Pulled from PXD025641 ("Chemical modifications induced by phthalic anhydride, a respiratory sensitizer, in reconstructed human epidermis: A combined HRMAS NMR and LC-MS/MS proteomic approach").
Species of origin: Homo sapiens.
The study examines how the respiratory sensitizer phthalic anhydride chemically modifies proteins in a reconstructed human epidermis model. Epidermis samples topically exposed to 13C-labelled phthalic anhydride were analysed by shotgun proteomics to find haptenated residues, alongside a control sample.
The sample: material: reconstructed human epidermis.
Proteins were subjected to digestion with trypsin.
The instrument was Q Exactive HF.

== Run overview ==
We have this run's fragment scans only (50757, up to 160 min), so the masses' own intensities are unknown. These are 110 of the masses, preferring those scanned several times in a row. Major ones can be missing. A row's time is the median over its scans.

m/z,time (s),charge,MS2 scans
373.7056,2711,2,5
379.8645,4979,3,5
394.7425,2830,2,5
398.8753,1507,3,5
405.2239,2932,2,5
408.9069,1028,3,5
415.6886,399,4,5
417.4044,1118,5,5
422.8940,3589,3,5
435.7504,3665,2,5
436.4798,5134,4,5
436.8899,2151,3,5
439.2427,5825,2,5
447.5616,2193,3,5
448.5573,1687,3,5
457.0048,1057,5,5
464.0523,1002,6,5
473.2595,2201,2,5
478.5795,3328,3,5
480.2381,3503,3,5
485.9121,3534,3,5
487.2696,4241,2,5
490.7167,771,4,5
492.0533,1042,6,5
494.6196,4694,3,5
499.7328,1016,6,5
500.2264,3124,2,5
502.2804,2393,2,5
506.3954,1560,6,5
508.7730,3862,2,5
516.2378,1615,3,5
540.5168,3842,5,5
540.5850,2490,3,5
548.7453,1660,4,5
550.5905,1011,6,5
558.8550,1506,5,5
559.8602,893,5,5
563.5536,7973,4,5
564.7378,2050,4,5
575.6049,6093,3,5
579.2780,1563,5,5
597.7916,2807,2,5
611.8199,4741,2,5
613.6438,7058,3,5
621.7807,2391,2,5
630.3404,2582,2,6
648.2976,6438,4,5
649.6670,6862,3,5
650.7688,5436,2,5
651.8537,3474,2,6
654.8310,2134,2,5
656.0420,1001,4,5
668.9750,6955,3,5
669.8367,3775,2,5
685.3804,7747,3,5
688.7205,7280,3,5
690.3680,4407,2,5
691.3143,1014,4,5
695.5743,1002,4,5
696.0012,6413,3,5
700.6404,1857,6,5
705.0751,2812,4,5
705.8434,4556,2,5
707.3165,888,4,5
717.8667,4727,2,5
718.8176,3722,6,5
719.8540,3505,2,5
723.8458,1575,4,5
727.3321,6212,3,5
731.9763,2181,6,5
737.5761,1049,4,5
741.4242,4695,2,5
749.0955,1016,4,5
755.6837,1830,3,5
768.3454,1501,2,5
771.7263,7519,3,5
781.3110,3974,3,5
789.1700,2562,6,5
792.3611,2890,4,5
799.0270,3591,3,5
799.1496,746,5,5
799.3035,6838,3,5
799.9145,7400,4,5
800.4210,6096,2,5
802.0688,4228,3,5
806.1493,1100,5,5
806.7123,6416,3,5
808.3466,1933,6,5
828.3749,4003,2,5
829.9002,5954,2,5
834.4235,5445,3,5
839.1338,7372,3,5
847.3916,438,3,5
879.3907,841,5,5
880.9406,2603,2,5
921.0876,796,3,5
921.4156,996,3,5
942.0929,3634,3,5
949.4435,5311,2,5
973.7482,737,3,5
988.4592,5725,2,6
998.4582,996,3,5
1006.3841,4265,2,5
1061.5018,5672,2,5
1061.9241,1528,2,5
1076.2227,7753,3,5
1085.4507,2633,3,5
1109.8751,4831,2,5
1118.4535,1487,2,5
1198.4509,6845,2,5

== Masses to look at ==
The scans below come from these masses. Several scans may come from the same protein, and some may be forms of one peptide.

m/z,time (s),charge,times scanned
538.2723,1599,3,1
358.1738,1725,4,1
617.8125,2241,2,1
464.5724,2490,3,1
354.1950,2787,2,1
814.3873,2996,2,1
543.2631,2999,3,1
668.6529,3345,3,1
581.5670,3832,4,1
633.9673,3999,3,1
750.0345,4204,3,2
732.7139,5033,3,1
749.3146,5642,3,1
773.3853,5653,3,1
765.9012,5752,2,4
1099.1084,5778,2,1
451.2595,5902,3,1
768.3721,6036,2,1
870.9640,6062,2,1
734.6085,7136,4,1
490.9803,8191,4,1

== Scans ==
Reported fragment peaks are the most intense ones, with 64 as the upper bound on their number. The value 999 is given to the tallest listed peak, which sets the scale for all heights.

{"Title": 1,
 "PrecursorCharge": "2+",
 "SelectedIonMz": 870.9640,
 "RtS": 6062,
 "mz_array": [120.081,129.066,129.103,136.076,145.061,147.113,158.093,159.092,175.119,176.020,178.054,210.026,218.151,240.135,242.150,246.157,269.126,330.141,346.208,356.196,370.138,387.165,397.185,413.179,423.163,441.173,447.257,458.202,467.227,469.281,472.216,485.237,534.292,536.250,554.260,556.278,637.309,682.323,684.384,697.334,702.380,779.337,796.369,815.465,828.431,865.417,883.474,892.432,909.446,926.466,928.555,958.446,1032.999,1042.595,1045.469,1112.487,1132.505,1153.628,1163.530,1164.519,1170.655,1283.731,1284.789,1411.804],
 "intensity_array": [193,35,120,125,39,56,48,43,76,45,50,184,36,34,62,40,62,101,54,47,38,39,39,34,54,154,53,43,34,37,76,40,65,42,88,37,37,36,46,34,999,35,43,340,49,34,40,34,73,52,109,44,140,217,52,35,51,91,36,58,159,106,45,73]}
Assignment: DGR[+0.9840]GALQNIIPASTGAAK
Match confidence: fairly high, 90%
Peaks accounted for: 129.066 internal-GA; 129.103 y1-H2O; 145.061 a2; 147.113 y1; 218.151 y2; 242.150 internal-LQ; 330.141 b3; 346.208 y4; 356.196 internal-LQN; 370.138 b4-NH3; 387.165 b4; 441.173 b5-NH3; 447.257 y5; 458.202 b5; 469.281 internal-LQNI; 485.237 internal-PASTGA; 534.292 y6; 554.260 b6-NH3; 682.323 b7-NH3; 702.380 y8; 796.369 b8-NH3; 815.465 y9; 909.446 b9-NH3; 926.466 b9; 928.555 y10; 1042.595 y11; 1153.628 y12-NH3; 1170.655 y12; 1283.731 y13; 1411.804 y15

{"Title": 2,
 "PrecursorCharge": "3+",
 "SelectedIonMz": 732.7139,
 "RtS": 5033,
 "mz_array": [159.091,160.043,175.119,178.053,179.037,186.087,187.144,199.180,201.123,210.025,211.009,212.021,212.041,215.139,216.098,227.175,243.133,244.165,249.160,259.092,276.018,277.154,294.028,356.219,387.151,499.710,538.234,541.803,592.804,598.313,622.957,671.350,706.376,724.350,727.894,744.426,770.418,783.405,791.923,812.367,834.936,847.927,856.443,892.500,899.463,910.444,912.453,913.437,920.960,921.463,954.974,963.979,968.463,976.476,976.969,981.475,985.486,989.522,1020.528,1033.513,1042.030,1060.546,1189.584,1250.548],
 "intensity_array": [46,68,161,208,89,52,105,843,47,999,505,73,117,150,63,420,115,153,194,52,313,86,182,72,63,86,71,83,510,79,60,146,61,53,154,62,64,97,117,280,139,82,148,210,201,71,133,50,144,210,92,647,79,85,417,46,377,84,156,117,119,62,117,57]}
Assignment: ILEEEQLR[+0.9840]PEREEQQLR
Match confidence: high, 98%
Peaks accounted for: 175.119 y1; 199.180 a2; 227.175 b2; 356.219 b3; 387.151 internal-EEQ; 592.804 y9++; 671.350 y10++; 724.350 b6-H2O; 727.894 y11++; 783.405 y12-NH3++; 791.923 y12++; 847.927 y13-NH3++; 856.443 y13++; 912.453 y14-NH3++; 920.960 y14++; 921.463 y14++ iso1; 954.974 b15++; 976.476 y15-H2O++; 976.969 y15-NH3++; 985.486 y15++; 1033.513 y16-NH3++; 1042.030 y16++

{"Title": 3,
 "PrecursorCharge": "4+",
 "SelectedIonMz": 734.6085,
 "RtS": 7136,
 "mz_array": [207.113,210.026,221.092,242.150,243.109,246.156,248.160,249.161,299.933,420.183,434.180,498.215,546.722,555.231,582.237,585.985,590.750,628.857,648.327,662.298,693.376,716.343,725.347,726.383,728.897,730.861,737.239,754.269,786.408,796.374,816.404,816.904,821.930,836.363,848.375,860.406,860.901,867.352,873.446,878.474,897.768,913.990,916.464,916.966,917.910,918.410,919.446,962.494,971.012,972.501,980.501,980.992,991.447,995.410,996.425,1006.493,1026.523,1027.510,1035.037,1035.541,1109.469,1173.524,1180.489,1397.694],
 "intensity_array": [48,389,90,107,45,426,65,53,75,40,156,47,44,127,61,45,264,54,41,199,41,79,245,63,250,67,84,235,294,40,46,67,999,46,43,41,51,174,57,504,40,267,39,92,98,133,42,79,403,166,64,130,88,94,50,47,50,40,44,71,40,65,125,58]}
Assignment: none found

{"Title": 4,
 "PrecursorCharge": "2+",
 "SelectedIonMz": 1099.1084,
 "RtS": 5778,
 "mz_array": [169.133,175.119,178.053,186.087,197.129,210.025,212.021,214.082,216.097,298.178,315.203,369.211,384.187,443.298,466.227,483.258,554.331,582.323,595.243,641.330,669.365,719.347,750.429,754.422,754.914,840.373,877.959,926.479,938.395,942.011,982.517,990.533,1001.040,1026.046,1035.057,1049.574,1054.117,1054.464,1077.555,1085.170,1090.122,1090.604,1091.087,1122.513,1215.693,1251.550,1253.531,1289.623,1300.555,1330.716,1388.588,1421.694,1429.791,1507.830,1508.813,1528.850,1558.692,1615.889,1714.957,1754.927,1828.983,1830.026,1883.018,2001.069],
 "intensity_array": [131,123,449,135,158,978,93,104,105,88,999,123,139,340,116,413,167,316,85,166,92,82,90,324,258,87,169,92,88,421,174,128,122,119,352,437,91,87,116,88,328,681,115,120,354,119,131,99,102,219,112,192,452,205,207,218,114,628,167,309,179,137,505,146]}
Assignment: VPTANVSVVDLTC[+57.0215]RLEKPAK
Match confidence: high, 99%
Peaks accounted for: 169.133 a2; 186.087 internal-AN; 197.129 b2; 298.178 b3; 315.203 y3; 369.211 b4; 384.187 internal-PTAN; 443.298 y4; 466.227 b5-NH3; 483.258 b5; 554.331 y5-H2O; 582.323 b6; 669.365 b7; 750.429 b8-H2O; 877.959 b16++; 942.011 b17++; 982.517 b10; 990.533 b18++; 1001.040 y18++; 1026.046 b19++; 1049.574 y19++; 1090.604 p-NH3++; 1215.693 y10; 1330.716 y11; 1429.791 y12; 1528.850 y13; 1615.889 y14; 1714.957 y15; 1754.927 b16; 1828.983 y16; 1883.018 b17; 2001.069 y18

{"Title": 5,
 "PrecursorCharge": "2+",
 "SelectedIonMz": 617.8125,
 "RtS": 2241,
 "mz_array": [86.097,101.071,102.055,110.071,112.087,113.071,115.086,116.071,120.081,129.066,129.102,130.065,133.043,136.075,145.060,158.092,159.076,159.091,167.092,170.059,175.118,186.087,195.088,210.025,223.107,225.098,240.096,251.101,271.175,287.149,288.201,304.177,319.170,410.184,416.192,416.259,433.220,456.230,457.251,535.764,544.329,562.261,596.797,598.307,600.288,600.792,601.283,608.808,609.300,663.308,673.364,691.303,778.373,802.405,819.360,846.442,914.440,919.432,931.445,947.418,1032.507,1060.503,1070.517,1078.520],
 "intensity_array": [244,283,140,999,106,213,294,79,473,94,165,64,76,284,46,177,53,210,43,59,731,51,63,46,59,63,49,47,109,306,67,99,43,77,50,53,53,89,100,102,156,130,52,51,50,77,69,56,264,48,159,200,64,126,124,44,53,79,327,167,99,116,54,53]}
Assignment: FREEEQQLR
Match confidence: high, 99%
Peaks accounted for: 86.097 imm(L/I); 101.071 imm(Q); 102.055 imm(E); 112.087 imm(R-NH3); 120.081 imm(F); 158.092 y1-NH3; 175.118 y1; 271.175 y2-NH3; 287.149 b2-NH3; 288.201 y2; 304.177 b2; 410.184 b6++; 416.192 b3-NH3; 416.259 y3; 433.220 b3; 535.764 y8-NH3++; 562.261 b4; 608.808 p-H2O++; 609.300 p-NH3++; 663.308 a5; 673.364 y5; 691.303 b5; 802.405 y6; 819.360 b6; 931.445 y7; 947.418 b7; 1032.507 a8; 1060.503 b8; 1070.517 y8-NH3

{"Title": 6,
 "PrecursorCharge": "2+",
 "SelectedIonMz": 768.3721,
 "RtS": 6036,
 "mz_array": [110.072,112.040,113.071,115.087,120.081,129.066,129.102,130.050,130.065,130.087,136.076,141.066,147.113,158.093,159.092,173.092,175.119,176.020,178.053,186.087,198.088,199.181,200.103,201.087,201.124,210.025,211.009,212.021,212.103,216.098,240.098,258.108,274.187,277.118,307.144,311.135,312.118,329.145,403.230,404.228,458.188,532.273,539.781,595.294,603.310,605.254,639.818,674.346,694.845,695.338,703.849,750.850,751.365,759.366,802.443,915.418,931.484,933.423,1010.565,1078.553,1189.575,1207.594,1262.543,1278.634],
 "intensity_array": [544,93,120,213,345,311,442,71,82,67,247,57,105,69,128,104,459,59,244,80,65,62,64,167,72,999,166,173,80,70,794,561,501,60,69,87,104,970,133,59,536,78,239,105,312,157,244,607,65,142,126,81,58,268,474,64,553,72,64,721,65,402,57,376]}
Assignment: [+42.0106]-SQAEFEKAAEEVR
Match confidence: high, 99%
Peaks accounted for: 120.081 imm(F); 130.050 b1; 158.093 y1-NH3; 173.092 internal-AE-CO; 175.119 y1; 200.103 internal-QA; 201.087 internal-AE; 240.098 b2-H2O; 258.108 b2; 274.187 y2; 277.118 internal-EF; 311.135 b3-H2O; 312.118 b3-NH3; 329.145 b3; 403.230 y3; 458.188 b4; 532.273 y4; 539.781 y9++; 595.294 y10-H2O++; 603.310 y5; 605.254 b5; 639.818 y11++; 674.346 y6; 694.845 y12-H2O++; 695.338 y12-NH3++; 703.849 y12++; 759.366 p-H2O++; 802.443 y7; 915.418 b8-H2O; 931.484 y8; 933.423 b8; 1078.553 y9; 1189.575 y10-H2O; 1207.594 y10; 1262.543 b11; 1278.634 y11

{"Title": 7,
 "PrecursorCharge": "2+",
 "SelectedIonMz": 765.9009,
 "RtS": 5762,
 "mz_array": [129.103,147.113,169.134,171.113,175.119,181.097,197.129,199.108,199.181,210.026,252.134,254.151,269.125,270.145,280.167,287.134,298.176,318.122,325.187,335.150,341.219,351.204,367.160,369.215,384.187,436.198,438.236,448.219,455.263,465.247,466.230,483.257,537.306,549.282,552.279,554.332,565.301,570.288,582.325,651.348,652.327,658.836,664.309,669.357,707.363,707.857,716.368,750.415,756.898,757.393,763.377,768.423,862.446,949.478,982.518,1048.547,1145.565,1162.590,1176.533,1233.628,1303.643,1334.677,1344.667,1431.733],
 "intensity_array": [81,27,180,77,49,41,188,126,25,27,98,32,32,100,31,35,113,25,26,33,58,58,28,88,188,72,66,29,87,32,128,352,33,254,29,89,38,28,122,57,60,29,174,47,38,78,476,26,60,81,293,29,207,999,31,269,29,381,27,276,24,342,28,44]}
Relative to scan 4, this peptide measures about 666.41 Da lighter. Recurring here: scan 4's b2, b3, b4, b5, b6, b7 and b10. Moved by the same mass: that scan's y10 to 549.282 (y4 here), y11 to 664.309 (y5 here), y12 to 763.377 (y6 here), y13 to 862.446 (y7 here), y14 to 949.478 (y8 here).
Assignment: VPTANVSVVDLTC[+57.0215]R
Match confidence: high, 99%
Peaks accounted for: 169.134 a2; 171.113 internal-PT-CO; 175.119 y1; 181.097 internal-PT-H2O; 197.129 b2; 199.108 internal-PT; 252.134 internal-PTA-H2O; 269.125 internal-TAN-H2O; 270.145 internal-PTA; 280.167 b3-H2O; 287.134 internal-TAN; 298.176 b3; 318.122 y2-NH3; 335.150 y2; 341.219 a4; 351.204 b4-H2O; 369.215 b4; 384.187 internal-PTAN; 436.198 y3; 455.263 a5; 465.247 b5-H2O; 466.230 b5-NH3; 483.257 b5; 549.282 y4; 554.332 a6; 565.301 b6-NH3; 570.288 internal-PTANVS; 582.325 b6; 651.348 b7-H2O; 652.327 b7-NH3; 658.836 y12-H2O++; 664.309 y5; 669.357 b7; 707.363 y13-H2O++; 707.857 y13-NH3++; 716.368 y13++; 750.415 b8-H2O; 756.898 p-H2O++; 757.393 p-NH3++; 763.377 y6; 768.423 b8; 862.446 y7; 949.478 y8; 982.518 b10; 1048.547 y9; 1145.565 y10-NH3; 1162.590 y10; 1233.628 y11; 1334.677 y12; 1431.733 y13

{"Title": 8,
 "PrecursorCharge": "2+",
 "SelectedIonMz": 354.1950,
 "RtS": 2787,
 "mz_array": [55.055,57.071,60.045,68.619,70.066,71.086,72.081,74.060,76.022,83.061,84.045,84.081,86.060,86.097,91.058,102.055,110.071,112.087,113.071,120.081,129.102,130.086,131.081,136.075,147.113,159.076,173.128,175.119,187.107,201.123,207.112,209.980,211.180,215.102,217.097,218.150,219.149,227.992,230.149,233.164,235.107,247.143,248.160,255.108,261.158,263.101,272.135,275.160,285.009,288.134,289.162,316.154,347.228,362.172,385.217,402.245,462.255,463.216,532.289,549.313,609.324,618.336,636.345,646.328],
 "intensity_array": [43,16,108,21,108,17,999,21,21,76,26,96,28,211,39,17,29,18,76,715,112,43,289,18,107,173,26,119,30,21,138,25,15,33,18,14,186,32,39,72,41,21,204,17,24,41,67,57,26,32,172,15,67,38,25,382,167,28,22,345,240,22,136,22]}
Assignment: ASFLGGR
Match confidence: high, 98%
Peaks accounted for: 60.045 imm(S); 86.097 imm(L/I); 112.087 imm(R-NH3); 120.081 imm(F); 131.081 a2; 159.076 b2; 175.119 y1; 207.112 internal-SF-CO; 217.097 internal-SF-H2O; 233.164 internal-FL-CO; 235.107 internal-SF; 261.158 internal-FL; 272.135 y3-NH3; 275.160 y5++; 288.134 b3-H2O; 289.162 y3; 385.217 y4-NH3; 402.245 y4; 532.289 y5-NH3; 549.313 y5; 618.336 y6-H2O; 636.345 y6

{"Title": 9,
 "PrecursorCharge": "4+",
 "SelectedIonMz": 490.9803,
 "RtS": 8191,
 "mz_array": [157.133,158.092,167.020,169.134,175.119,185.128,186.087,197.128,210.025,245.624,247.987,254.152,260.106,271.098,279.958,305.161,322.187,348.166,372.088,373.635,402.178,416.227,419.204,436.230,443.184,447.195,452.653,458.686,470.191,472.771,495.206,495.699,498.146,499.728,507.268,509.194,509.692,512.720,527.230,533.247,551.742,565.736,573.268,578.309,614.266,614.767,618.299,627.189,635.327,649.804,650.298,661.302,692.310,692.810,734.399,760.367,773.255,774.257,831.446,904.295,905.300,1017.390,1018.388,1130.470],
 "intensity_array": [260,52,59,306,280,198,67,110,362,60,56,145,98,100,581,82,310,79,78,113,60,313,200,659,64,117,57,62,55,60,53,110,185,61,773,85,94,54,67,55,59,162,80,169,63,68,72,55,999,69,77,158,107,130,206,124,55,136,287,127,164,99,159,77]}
Assignment: LAMQEFMILPVGAANFR, carrying an iron(III) ion in place of three protons (+52.911 Da) at an undetermined site
Match confidence: fairly high, 90%
Peaks accounted for: 157.133 a2; 158.092 y1-NH3; 169.134 internal-PV-CO; 175.119 y1; 185.128 b2; 186.087 internal-AN; 197.128 internal-PV; 245.624 y4-NH3++; 254.152 internal-PVG; 260.106 internal-MQ; 305.161 y2-NH3; 322.187 y2; 416.227 y8++; 419.204 y3-NH3; 436.230 y3; 472.771 y9++; 507.268 y4; 578.309 y5; 618.299 y6-NH3; 635.327 y6; 734.399 y7; 773.255 b6; 831.446 y8; 904.295 b7; 1017.390 b8; 1130.470 b9

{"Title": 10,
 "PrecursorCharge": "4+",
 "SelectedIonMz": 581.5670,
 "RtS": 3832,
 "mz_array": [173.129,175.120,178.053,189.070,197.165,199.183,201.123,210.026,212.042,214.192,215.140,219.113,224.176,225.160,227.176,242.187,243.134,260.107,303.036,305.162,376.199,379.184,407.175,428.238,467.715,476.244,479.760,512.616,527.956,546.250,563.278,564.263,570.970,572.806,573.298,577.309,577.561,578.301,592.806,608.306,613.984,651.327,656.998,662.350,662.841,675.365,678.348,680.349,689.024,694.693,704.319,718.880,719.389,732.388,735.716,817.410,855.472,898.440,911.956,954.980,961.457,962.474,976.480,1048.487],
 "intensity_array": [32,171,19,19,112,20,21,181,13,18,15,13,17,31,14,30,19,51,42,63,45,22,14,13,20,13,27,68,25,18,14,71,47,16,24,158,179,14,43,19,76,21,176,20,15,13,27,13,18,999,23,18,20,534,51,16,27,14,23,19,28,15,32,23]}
Assignment: KILEEEQLRPEREEQQLR
Match confidence: high, 98%
Peaks accounted for: 175.120 y1; 199.183 internal-IL-CO; 214.192 a2; 215.140 internal-LE-CO; 224.176 b2-H2O; 225.160 b2-NH3; 227.176 internal-IL; 242.187 b2; 243.134 internal-LE; 479.760 y7++; 527.956 y12+++; 570.970 y13+++; 577.309 p-NH3++++; 577.561 p-NH3++++ iso1; 592.806 y9++; 613.984 y14+++; 656.998 y15+++; 662.350 y10-NH3++; 694.693 y16+++; 718.880 y11-NH3++; 732.388 y17+++; 911.956 y14-NH3++; 976.480 y15-NH3++

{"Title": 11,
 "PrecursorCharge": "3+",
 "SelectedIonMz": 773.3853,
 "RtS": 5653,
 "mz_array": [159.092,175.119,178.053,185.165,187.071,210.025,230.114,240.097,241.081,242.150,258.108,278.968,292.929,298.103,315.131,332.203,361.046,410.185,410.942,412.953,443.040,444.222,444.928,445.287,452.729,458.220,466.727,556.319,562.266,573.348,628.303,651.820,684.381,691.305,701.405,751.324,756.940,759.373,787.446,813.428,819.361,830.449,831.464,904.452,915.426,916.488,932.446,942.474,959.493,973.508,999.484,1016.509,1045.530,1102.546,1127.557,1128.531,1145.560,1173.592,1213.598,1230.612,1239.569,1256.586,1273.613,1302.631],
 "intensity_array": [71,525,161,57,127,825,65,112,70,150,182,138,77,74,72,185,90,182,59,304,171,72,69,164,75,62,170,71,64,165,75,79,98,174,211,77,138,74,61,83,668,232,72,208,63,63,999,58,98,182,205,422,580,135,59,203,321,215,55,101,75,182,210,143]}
Assignment: FREEEQLLQEGEEQQLR[+0.9840]R
Match confidence: fairly high, 85%
Next best: FREEEQLLQEGEEQQLRR[+0.9840] (very low, 5%)
Peaks accounted for, assuming the first: 175.119 y1; 187.071 internal-EG; 230.114 internal-EQ-CO; 240.097 internal-EQ-H2O; 242.150 internal-QL; 258.108 internal-EQ; 315.131 internal-QEG; 332.203 y2; 410.185 b6++; 445.287 y3; 466.727 b7++; 556.319 y4-NH3; 562.266 b4; 573.348 y4; 628.303 y10-H2O++; 651.820 b10++; 684.381 y5-NH3; 691.305 b5; 701.405 y5; 813.428 y6-NH3; 819.361 b6; 830.449 y6; 904.452 a7; 915.426 b7-NH3; 932.446 b7; 959.493 y7; 999.484 y8-NH3; 1016.509 y8; 1045.530 b8; 1128.531 y9-NH3; 1145.560 y9; 1173.592 b9; 1256.586 y10-NH3; 1273.613 y10; 1302.631 b10

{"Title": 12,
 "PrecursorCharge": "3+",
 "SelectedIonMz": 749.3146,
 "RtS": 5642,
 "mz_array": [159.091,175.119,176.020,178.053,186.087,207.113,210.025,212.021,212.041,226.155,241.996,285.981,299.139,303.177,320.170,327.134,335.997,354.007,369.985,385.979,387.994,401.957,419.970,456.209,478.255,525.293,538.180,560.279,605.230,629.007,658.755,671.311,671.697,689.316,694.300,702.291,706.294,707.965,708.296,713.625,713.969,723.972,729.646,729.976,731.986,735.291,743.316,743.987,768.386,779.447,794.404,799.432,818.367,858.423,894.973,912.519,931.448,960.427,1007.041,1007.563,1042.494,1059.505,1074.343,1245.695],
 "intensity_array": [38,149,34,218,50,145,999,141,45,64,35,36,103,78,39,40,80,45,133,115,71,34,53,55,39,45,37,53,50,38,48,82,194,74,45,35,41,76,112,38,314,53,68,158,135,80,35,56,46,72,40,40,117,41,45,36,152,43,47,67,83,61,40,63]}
Assignment: YRWEEEQLQLEEQEQR and an iron(III) ion in place of three protons (+52.911 Da), position not fixed by the fragments
Match confidence: fairly high, 90%
Peaks accounted for: 159.091 imm(W); 175.119 y1; 303.177 y2; 320.170 b2; 478.255 a3; 560.279 y4; 671.311 y5-H2O; 689.316 y5; 743.316 p-H2O+++; 818.367 y6; 931.448 y7; 1059.505 y8; 1074.343 b7

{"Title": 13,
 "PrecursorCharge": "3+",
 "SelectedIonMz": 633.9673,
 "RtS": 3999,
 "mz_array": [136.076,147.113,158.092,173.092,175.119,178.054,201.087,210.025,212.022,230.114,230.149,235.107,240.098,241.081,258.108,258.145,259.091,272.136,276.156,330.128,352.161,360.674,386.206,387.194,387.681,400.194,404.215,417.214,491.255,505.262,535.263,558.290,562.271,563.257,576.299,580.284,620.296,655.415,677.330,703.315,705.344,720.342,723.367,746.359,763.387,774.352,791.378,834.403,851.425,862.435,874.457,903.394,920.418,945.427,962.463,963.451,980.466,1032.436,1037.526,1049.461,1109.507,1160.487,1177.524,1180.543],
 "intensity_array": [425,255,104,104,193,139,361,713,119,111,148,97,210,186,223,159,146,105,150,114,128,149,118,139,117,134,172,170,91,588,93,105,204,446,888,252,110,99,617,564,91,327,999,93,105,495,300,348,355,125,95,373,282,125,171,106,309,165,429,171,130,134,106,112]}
Assignment: DRQYR[+0.9840]AEEQFATQEK
Match confidence: fairly high, 90%
Peaks accounted for: 136.076 imm(Y); 147.113 y1; 173.092 internal-AT; 201.087 internal-AE; 230.114 internal-TQ; 240.098 internal-EQ-H2O; 241.081 internal-EE-H2O; 258.108 internal-EQ; 258.145 y2-H2O; 259.091 internal-EE; 272.136 b2; 276.156 y2; 330.128 internal-AEE; 352.161 b5-NH3++; 360.674 b5++; 386.206 y3-H2O; 387.681 b6-NH3++; 400.194 b3; 404.215 y3; 417.214 y7-H2O++; 505.262 y4; 535.263 a4; 558.290 y5-H2O; 563.257 b4; 576.299 y5; 703.315 b5-NH3; 720.342 b5; 723.367 y6; 763.387 a6; 774.352 b6-NH3; 791.378 b6; 834.403 y7-NH3; 851.425 y7; 903.394 b7-NH3; 920.418 b7; 962.463 y8-H2O; 980.466 y8; 1032.436 b8-NH3; 1049.461 b8; 1109.507 y9; 1160.487 b9-NH3; 1177.524 b9; 1180.543 y10

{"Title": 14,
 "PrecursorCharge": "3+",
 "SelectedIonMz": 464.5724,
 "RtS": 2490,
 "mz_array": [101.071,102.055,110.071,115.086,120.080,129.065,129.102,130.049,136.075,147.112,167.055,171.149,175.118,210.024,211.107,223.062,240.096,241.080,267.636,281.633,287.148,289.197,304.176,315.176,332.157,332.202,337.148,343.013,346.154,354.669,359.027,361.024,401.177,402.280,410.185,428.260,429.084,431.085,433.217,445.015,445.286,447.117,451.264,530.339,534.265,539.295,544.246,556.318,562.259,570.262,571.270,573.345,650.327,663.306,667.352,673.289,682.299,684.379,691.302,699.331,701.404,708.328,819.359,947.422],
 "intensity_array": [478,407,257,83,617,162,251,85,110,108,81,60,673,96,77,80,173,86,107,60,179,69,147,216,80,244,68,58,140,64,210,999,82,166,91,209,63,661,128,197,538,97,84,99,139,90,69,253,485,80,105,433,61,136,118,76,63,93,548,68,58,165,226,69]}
Relative to scan 5, this peptide measures about 157.08 Da heavier. Shared peaks include that scan's b2, b3, b4, b5, b6, b6++, b7 and y1. Shifted by that mass: scan 5's y2 to 445.286 (y3 here), y3 to 573.345 (y4 here).
Assignment: FREEEQQLR[+0.9840]R
Match confidence: fairly high, 90%
Peaks accounted for: 101.071 imm(Q); 102.055 imm(E); 120.080 imm(F); 175.118 y1; 281.633 b4++; 287.148 b2-NH3; 304.176 b2; 315.176 y2-NH3; 332.202 y2; 337.148 b5-H2O++; 346.154 b5++; 401.177 b6-H2O++; 410.185 b6++; 428.260 y3-NH3; 433.217 b3; 445.286 y3; 534.265 a4; 544.246 b4-H2O; 556.318 y4-NH3; 562.259 b4; 573.345 y4; 663.306 a5; 673.289 b5-H2O; 684.379 y5-NH3; 691.302 b5; 701.404 y5; 819.359 b6; 947.422 b7

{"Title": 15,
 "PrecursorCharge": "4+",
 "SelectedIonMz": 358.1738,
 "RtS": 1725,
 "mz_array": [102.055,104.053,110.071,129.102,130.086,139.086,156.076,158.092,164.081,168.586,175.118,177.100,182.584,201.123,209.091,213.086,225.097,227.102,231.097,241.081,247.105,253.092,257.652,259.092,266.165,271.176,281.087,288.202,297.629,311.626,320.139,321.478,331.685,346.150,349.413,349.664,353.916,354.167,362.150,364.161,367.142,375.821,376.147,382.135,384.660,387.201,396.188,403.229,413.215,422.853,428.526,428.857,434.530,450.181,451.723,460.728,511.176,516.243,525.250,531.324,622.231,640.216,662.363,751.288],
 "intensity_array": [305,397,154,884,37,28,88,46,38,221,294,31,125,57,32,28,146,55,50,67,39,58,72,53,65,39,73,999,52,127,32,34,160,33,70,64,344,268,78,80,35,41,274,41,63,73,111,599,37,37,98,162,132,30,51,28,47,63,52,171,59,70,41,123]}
Assignment: KDHAEMQAAVDSK
Match confidence: low, 50%
Next best: none of these (low, 50%)
Peaks accounted for: 102.055 imm(E); 104.053 imm(M); 110.071 imm(H); 129.102 y1-H2O; 130.086 y1-NH3; 182.584 b3-NH3++; 227.102 b2-NH3; 353.916 p-NH3++++; 354.167 p-NH3++++ iso1; 364.161 b3-NH3; 396.188 y11+++; 428.526 b12+++; 434.530 y12+++; 516.243 y10-H2O++; 525.250 y10++

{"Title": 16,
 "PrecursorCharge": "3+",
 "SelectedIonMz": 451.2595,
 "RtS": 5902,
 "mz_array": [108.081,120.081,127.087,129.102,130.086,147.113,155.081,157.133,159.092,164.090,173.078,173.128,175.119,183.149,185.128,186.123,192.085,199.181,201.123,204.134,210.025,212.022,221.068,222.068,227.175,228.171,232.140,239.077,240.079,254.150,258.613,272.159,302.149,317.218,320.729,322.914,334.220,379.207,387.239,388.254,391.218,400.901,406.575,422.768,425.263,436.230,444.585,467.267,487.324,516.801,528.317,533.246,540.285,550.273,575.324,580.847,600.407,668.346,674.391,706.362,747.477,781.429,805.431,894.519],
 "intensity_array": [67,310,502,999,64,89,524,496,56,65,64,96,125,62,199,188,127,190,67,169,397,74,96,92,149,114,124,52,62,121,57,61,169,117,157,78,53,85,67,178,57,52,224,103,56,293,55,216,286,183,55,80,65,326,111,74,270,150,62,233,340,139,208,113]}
Assignment: MGKVKVGVNGFGR isolated at M+3
Match confidence: high, 99%
Peaks accounted for: 120.081 imm(F); 175.119 y1; 232.140 y2; 379.207 y3; 406.575 y12+++; 436.230 y4; 467.267 y9++; 516.801 y10++; 533.246 y5-NH3; 550.273 y5; 580.847 y11++; 706.362 y7; 805.431 y8

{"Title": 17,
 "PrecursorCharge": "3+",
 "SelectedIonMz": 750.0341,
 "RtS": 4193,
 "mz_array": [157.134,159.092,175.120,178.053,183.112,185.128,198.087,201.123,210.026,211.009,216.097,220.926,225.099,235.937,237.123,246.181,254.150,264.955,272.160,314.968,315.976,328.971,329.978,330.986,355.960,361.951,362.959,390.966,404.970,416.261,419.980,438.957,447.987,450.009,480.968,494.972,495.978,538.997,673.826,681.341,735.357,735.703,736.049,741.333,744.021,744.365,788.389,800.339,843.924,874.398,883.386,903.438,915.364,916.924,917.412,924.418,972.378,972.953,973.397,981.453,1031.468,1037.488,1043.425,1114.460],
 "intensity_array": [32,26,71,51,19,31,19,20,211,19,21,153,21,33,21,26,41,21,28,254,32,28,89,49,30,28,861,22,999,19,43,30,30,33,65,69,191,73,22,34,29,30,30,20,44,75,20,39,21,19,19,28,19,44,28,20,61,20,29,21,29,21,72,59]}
Assignment: FREEEQLRQETEQEQLR
Match confidence: fairly high, 90%
Peaks accounted for: 175.120 y1; 416.261 y3; 744.021 p-H2O+++; 744.365 p-NH3+++; 788.389 b12++; 843.924 y13++; 903.438 y7; 916.924 b14++; 972.953 y15++; 1037.488 b16++

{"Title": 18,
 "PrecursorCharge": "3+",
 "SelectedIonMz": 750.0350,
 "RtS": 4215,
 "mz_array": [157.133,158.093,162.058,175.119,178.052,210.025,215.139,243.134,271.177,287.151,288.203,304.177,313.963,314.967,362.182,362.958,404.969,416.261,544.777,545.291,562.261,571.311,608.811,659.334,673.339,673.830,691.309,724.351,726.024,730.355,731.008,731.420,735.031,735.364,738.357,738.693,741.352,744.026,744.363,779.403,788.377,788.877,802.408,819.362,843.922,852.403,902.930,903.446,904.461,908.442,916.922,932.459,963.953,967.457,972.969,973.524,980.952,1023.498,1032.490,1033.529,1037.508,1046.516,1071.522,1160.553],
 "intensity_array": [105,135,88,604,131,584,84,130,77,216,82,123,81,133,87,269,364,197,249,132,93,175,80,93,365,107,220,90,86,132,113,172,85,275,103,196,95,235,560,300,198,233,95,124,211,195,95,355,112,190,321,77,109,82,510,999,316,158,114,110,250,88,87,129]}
Same precursor as scan 17 and at about the same time. Shared peaks include scan 17's b12++, b14++, y1, y3, y7, y13++ and y15++.
Assignment: FREEEQLRQETEQEQLR
Match confidence: high, 99%
Peaks accounted for: 158.093 y1-NH3; 175.119 y1; 271.177 y2-NH3; 287.151 b2-NH3; 288.203 y2; 304.177 b2; 416.261 y3; 544.777 b8++; 562.261 b4; 608.811 b9++; 691.309 b5; 744.026 p-H2O+++; 744.363 p-NH3+++; 779.403 y12++; 788.377 b12++; 788.877 b12++ iso1; 802.408 y6; 819.362 b6; 843.922 y13++; 852.403 b13++; 903.446 y7; 908.442 y14++; 916.922 b14++; 963.953 y15-H2O++; 972.969 y15++; 980.952 b15++; 1032.490 y8; 1071.522 b8-NH3; 1160.553 y9

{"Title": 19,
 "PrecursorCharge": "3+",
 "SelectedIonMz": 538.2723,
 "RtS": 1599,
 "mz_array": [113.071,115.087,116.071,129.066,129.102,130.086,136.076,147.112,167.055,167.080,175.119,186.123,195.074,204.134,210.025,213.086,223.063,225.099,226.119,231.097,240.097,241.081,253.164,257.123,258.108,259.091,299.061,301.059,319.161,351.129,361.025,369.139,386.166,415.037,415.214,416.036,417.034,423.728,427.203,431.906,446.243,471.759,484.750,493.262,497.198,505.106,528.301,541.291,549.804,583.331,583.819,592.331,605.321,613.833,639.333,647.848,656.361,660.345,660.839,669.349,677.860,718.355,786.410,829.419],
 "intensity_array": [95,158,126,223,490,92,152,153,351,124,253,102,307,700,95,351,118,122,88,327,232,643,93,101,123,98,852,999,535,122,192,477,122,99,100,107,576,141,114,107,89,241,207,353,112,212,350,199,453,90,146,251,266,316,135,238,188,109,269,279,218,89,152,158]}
Assignment: EEQQLRPQQR[+0.9840]DGK
Match confidence: low, 40%
Next best: EEQQLRPQQ[+0.9840]RDGK (very low, 25%); EEQQLRPQ[+0.9840]QRDGK (very low, 20%); none of these (very low, 15%)
Peaks accounted for, assuming the first: 129.102 y1-H2O; 130.086 y1-NH3; 147.112 y1; 186.123 y2-H2O; 204.134 y2; 231.097 a2; 241.081 b2-H2O; 259.091 b2; 319.161 y3; 369.139 b3-H2O; 386.166 internal-EQQ; 415.214 y7++; 484.750 y8-NH3++; 493.262 y8++; 497.198 b4-H2O; 541.291 y9-NH3++; 549.804 y9++; 605.321 y10-NH3++; 613.833 y10++; 669.349 y11-NH3++; 677.860 y11++; 829.419 y7

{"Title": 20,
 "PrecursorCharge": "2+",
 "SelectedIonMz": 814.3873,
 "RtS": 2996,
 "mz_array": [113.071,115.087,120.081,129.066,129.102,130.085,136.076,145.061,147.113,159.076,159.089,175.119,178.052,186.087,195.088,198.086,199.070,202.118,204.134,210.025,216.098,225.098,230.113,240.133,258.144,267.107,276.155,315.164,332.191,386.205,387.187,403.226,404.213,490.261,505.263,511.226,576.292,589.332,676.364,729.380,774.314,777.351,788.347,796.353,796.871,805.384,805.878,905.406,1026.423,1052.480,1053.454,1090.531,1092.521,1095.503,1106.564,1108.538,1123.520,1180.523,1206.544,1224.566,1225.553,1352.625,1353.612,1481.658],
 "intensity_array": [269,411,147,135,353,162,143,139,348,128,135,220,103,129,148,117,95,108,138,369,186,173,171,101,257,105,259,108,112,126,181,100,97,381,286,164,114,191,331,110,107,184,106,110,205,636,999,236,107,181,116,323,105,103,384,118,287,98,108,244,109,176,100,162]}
Relative to scan 13, the neutral mass is about 272.12 Da lighter. Shared peaks include scan 13's y1, y2, y3, y4 and y5. Shifted by that mass: that scan's b8 to 777.351 (b6 here), b9 to 905.406 (b7 here).
Assignment: QYRAEEQFATQEK
Match confidence: high, 99%
Peaks accounted for: 120.081 imm(F); 129.102 y1-H2O; 130.085 y1-NH3; 136.076 imm(Y); 147.113 y1; 202.118 internal-TQ-CO; 230.113 internal-TQ; 258.144 y2-H2O; 276.155 y2; 386.205 y3-H2O; 387.187 y3-NH3; 404.213 y3; 505.263 y4; 576.292 y5; 777.351 b6; 805.384 p-H2O++; 805.878 p-NH3++; 905.406 b7; 1052.480 b8; 1123.520 b9; 1206.544 b10-H2O; 1224.566 b10; 1352.625 b11; 1481.658 b12

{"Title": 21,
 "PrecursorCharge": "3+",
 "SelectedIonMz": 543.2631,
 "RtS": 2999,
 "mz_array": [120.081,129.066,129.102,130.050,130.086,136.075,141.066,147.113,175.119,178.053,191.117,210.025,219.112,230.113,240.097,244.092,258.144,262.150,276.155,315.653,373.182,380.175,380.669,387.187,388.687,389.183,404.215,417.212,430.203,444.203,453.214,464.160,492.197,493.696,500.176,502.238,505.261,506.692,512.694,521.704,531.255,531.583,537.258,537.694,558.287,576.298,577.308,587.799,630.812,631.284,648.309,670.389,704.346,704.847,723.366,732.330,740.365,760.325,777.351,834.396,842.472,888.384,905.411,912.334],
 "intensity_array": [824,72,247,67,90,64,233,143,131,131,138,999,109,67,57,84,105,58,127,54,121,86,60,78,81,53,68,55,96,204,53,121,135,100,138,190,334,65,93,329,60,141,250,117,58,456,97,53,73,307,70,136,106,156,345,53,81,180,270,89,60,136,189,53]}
Same neutral mass as scan 20, at another charge and at about the same time. Recurring here: that scan's b6, b7, y1, y2, y3, y4 and y5.
Assignment: QYRAEEQFATQEK
Match confidence: high, 99%
Peaks accounted for: 120.081 imm(F); 129.102 y1-H2O; 130.086 y1-NH3; 136.075 imm(Y); 147.113 y1; 191.117 internal-FA-CO; 219.112 internal-FA; 230.113 internal-TQ; 258.144 y2-H2O; 276.155 y2; 315.653 b5-H2O++; 380.175 b6-H2O++; 380.669 b6-NH3++; 387.187 y3-NH3; 389.183 b6++; 404.215 y3; 417.212 y7-H2O++; 444.203 b7-H2O++; 502.238 b4-NH3; 505.261 y4; 537.258 p-H2O+++; 558.287 y5-H2O; 576.298 y5; 631.284 b5-NH3; 648.309 b5; 723.366 y6; 732.330 b12-H2O++; 760.325 b6-NH3; 777.351 b6; 834.396 y7-NH3; 888.384 b7-NH3; 905.411 b7

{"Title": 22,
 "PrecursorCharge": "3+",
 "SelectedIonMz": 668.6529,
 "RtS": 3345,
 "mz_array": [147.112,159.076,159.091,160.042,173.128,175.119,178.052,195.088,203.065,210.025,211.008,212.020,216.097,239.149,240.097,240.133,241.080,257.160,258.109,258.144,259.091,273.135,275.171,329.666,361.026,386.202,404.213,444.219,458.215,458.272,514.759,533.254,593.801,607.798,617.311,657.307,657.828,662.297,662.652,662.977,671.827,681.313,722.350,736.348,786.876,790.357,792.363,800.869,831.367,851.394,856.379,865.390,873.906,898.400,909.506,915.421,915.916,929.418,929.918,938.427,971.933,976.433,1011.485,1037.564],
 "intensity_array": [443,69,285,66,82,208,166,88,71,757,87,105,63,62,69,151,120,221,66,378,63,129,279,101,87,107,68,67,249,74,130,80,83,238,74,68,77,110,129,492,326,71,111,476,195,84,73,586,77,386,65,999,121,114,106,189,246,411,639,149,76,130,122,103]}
Assignment: SRREEQELWQEEEQK
Match confidence: high, 99%
Peaks accounted for: 147.112 y1; 159.091 imm(W); 240.097 internal-EQ-H2O; 241.080 internal-EE-H2O; 257.160 y2-H2O; 258.109 internal-EQ; 258.144 y2-NH3; 259.091 internal-EE; 275.171 y2; 329.666 b5++; 386.202 y3-H2O; 404.213 y3; 458.215 b7++; 514.759 b8++; 533.254 y4; 607.798 b9++; 662.297 y5; 662.652 p-H2O+++; 662.977 p-NH3+++; 671.827 b10++; 736.348 b11++; 790.357 y6; 800.869 b12++; 856.379 b13-H2O++; 865.390 b13++; 898.400 b7-NH3; 915.421 b7; 929.418 b14++; 929.918 b14++ iso1; 976.433 y7; 1011.485 b8-NH3

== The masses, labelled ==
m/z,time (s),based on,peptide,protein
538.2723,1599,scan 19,EEQQLRPQQR[+0.9840]DGK (site uncertain),TCHH
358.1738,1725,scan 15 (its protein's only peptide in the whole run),KDHAEMQAAVDSK (uncertain),"DAB2IP, if the peptide is right (rests on one peptide)"
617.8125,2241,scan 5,FREEEQQLR,TCHH
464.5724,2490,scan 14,FREEEQQLR[+0.9840]R,TCHH
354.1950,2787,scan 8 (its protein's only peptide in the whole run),ASFLGGR,ABHD15 (rests on one peptide)
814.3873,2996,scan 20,QYRAEEQFATQEK,TCHH
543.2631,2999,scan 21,QYRAEEQFATQEK,TCHH
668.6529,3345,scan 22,SRREEQELWQEEEQK,TCHH
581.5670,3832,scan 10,KILEEEQLRPEREEQQLR,TCHH
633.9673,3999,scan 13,DRQYR[+0.9840]AEEQFATQEK,TCHH
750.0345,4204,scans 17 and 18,FREEEQLRQETEQEQLR,TCHH
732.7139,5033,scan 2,ILEEEQLR[+0.9840]PEREEQQLR,TCHH
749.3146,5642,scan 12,YRWEEEQLQLEEQEQR with an iron(III) ion in place of three protons (+52.911 Da) (unlocalised),TCHH
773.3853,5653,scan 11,FREEEQLLQEGEEQQLR[+0.9840]R (site uncertain),TCHH
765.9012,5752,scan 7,VPTANVSVVDLTC[+57.0215]R,GAPDH
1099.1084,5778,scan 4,VPTANVSVVDLTC[+57.0215]RLEKPAK,GAPDH
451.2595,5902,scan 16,MGKVKVGVNGFGR isolated at M+3,GAPDH
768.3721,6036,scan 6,[+42.0106]-SQAEFEKAAEEVR,DBI
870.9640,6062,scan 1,DGR[+0.9840]GALQNIIPASTGAAK,GAPDH
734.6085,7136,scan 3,unassigned,-
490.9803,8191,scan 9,LAMQEFMILPVGAANFR + an iron(III) ion in place of three protons (+52.911 Da) (site open),ENO1

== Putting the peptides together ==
- Scans 1, 4, 7 and 16: 4 peptides of Glyceraldehyde-3-phosphate dehydrogenase (GAPDH, P04406). These scans cover residues 1-13, 198-215 and 235-254 of its 335 residues.
- Scans 2, 5, 10, 11, 12, 13, 14, 17, 18, 19, 20, 21 and 22: 11 peptides of Trichohyalin (TCHH, Q07283). These scans cover residues 1669-1686, 1693-1702, 1725-1741, 1748-1765, 1808-1836 and 1842-1871 of its 1943 residues.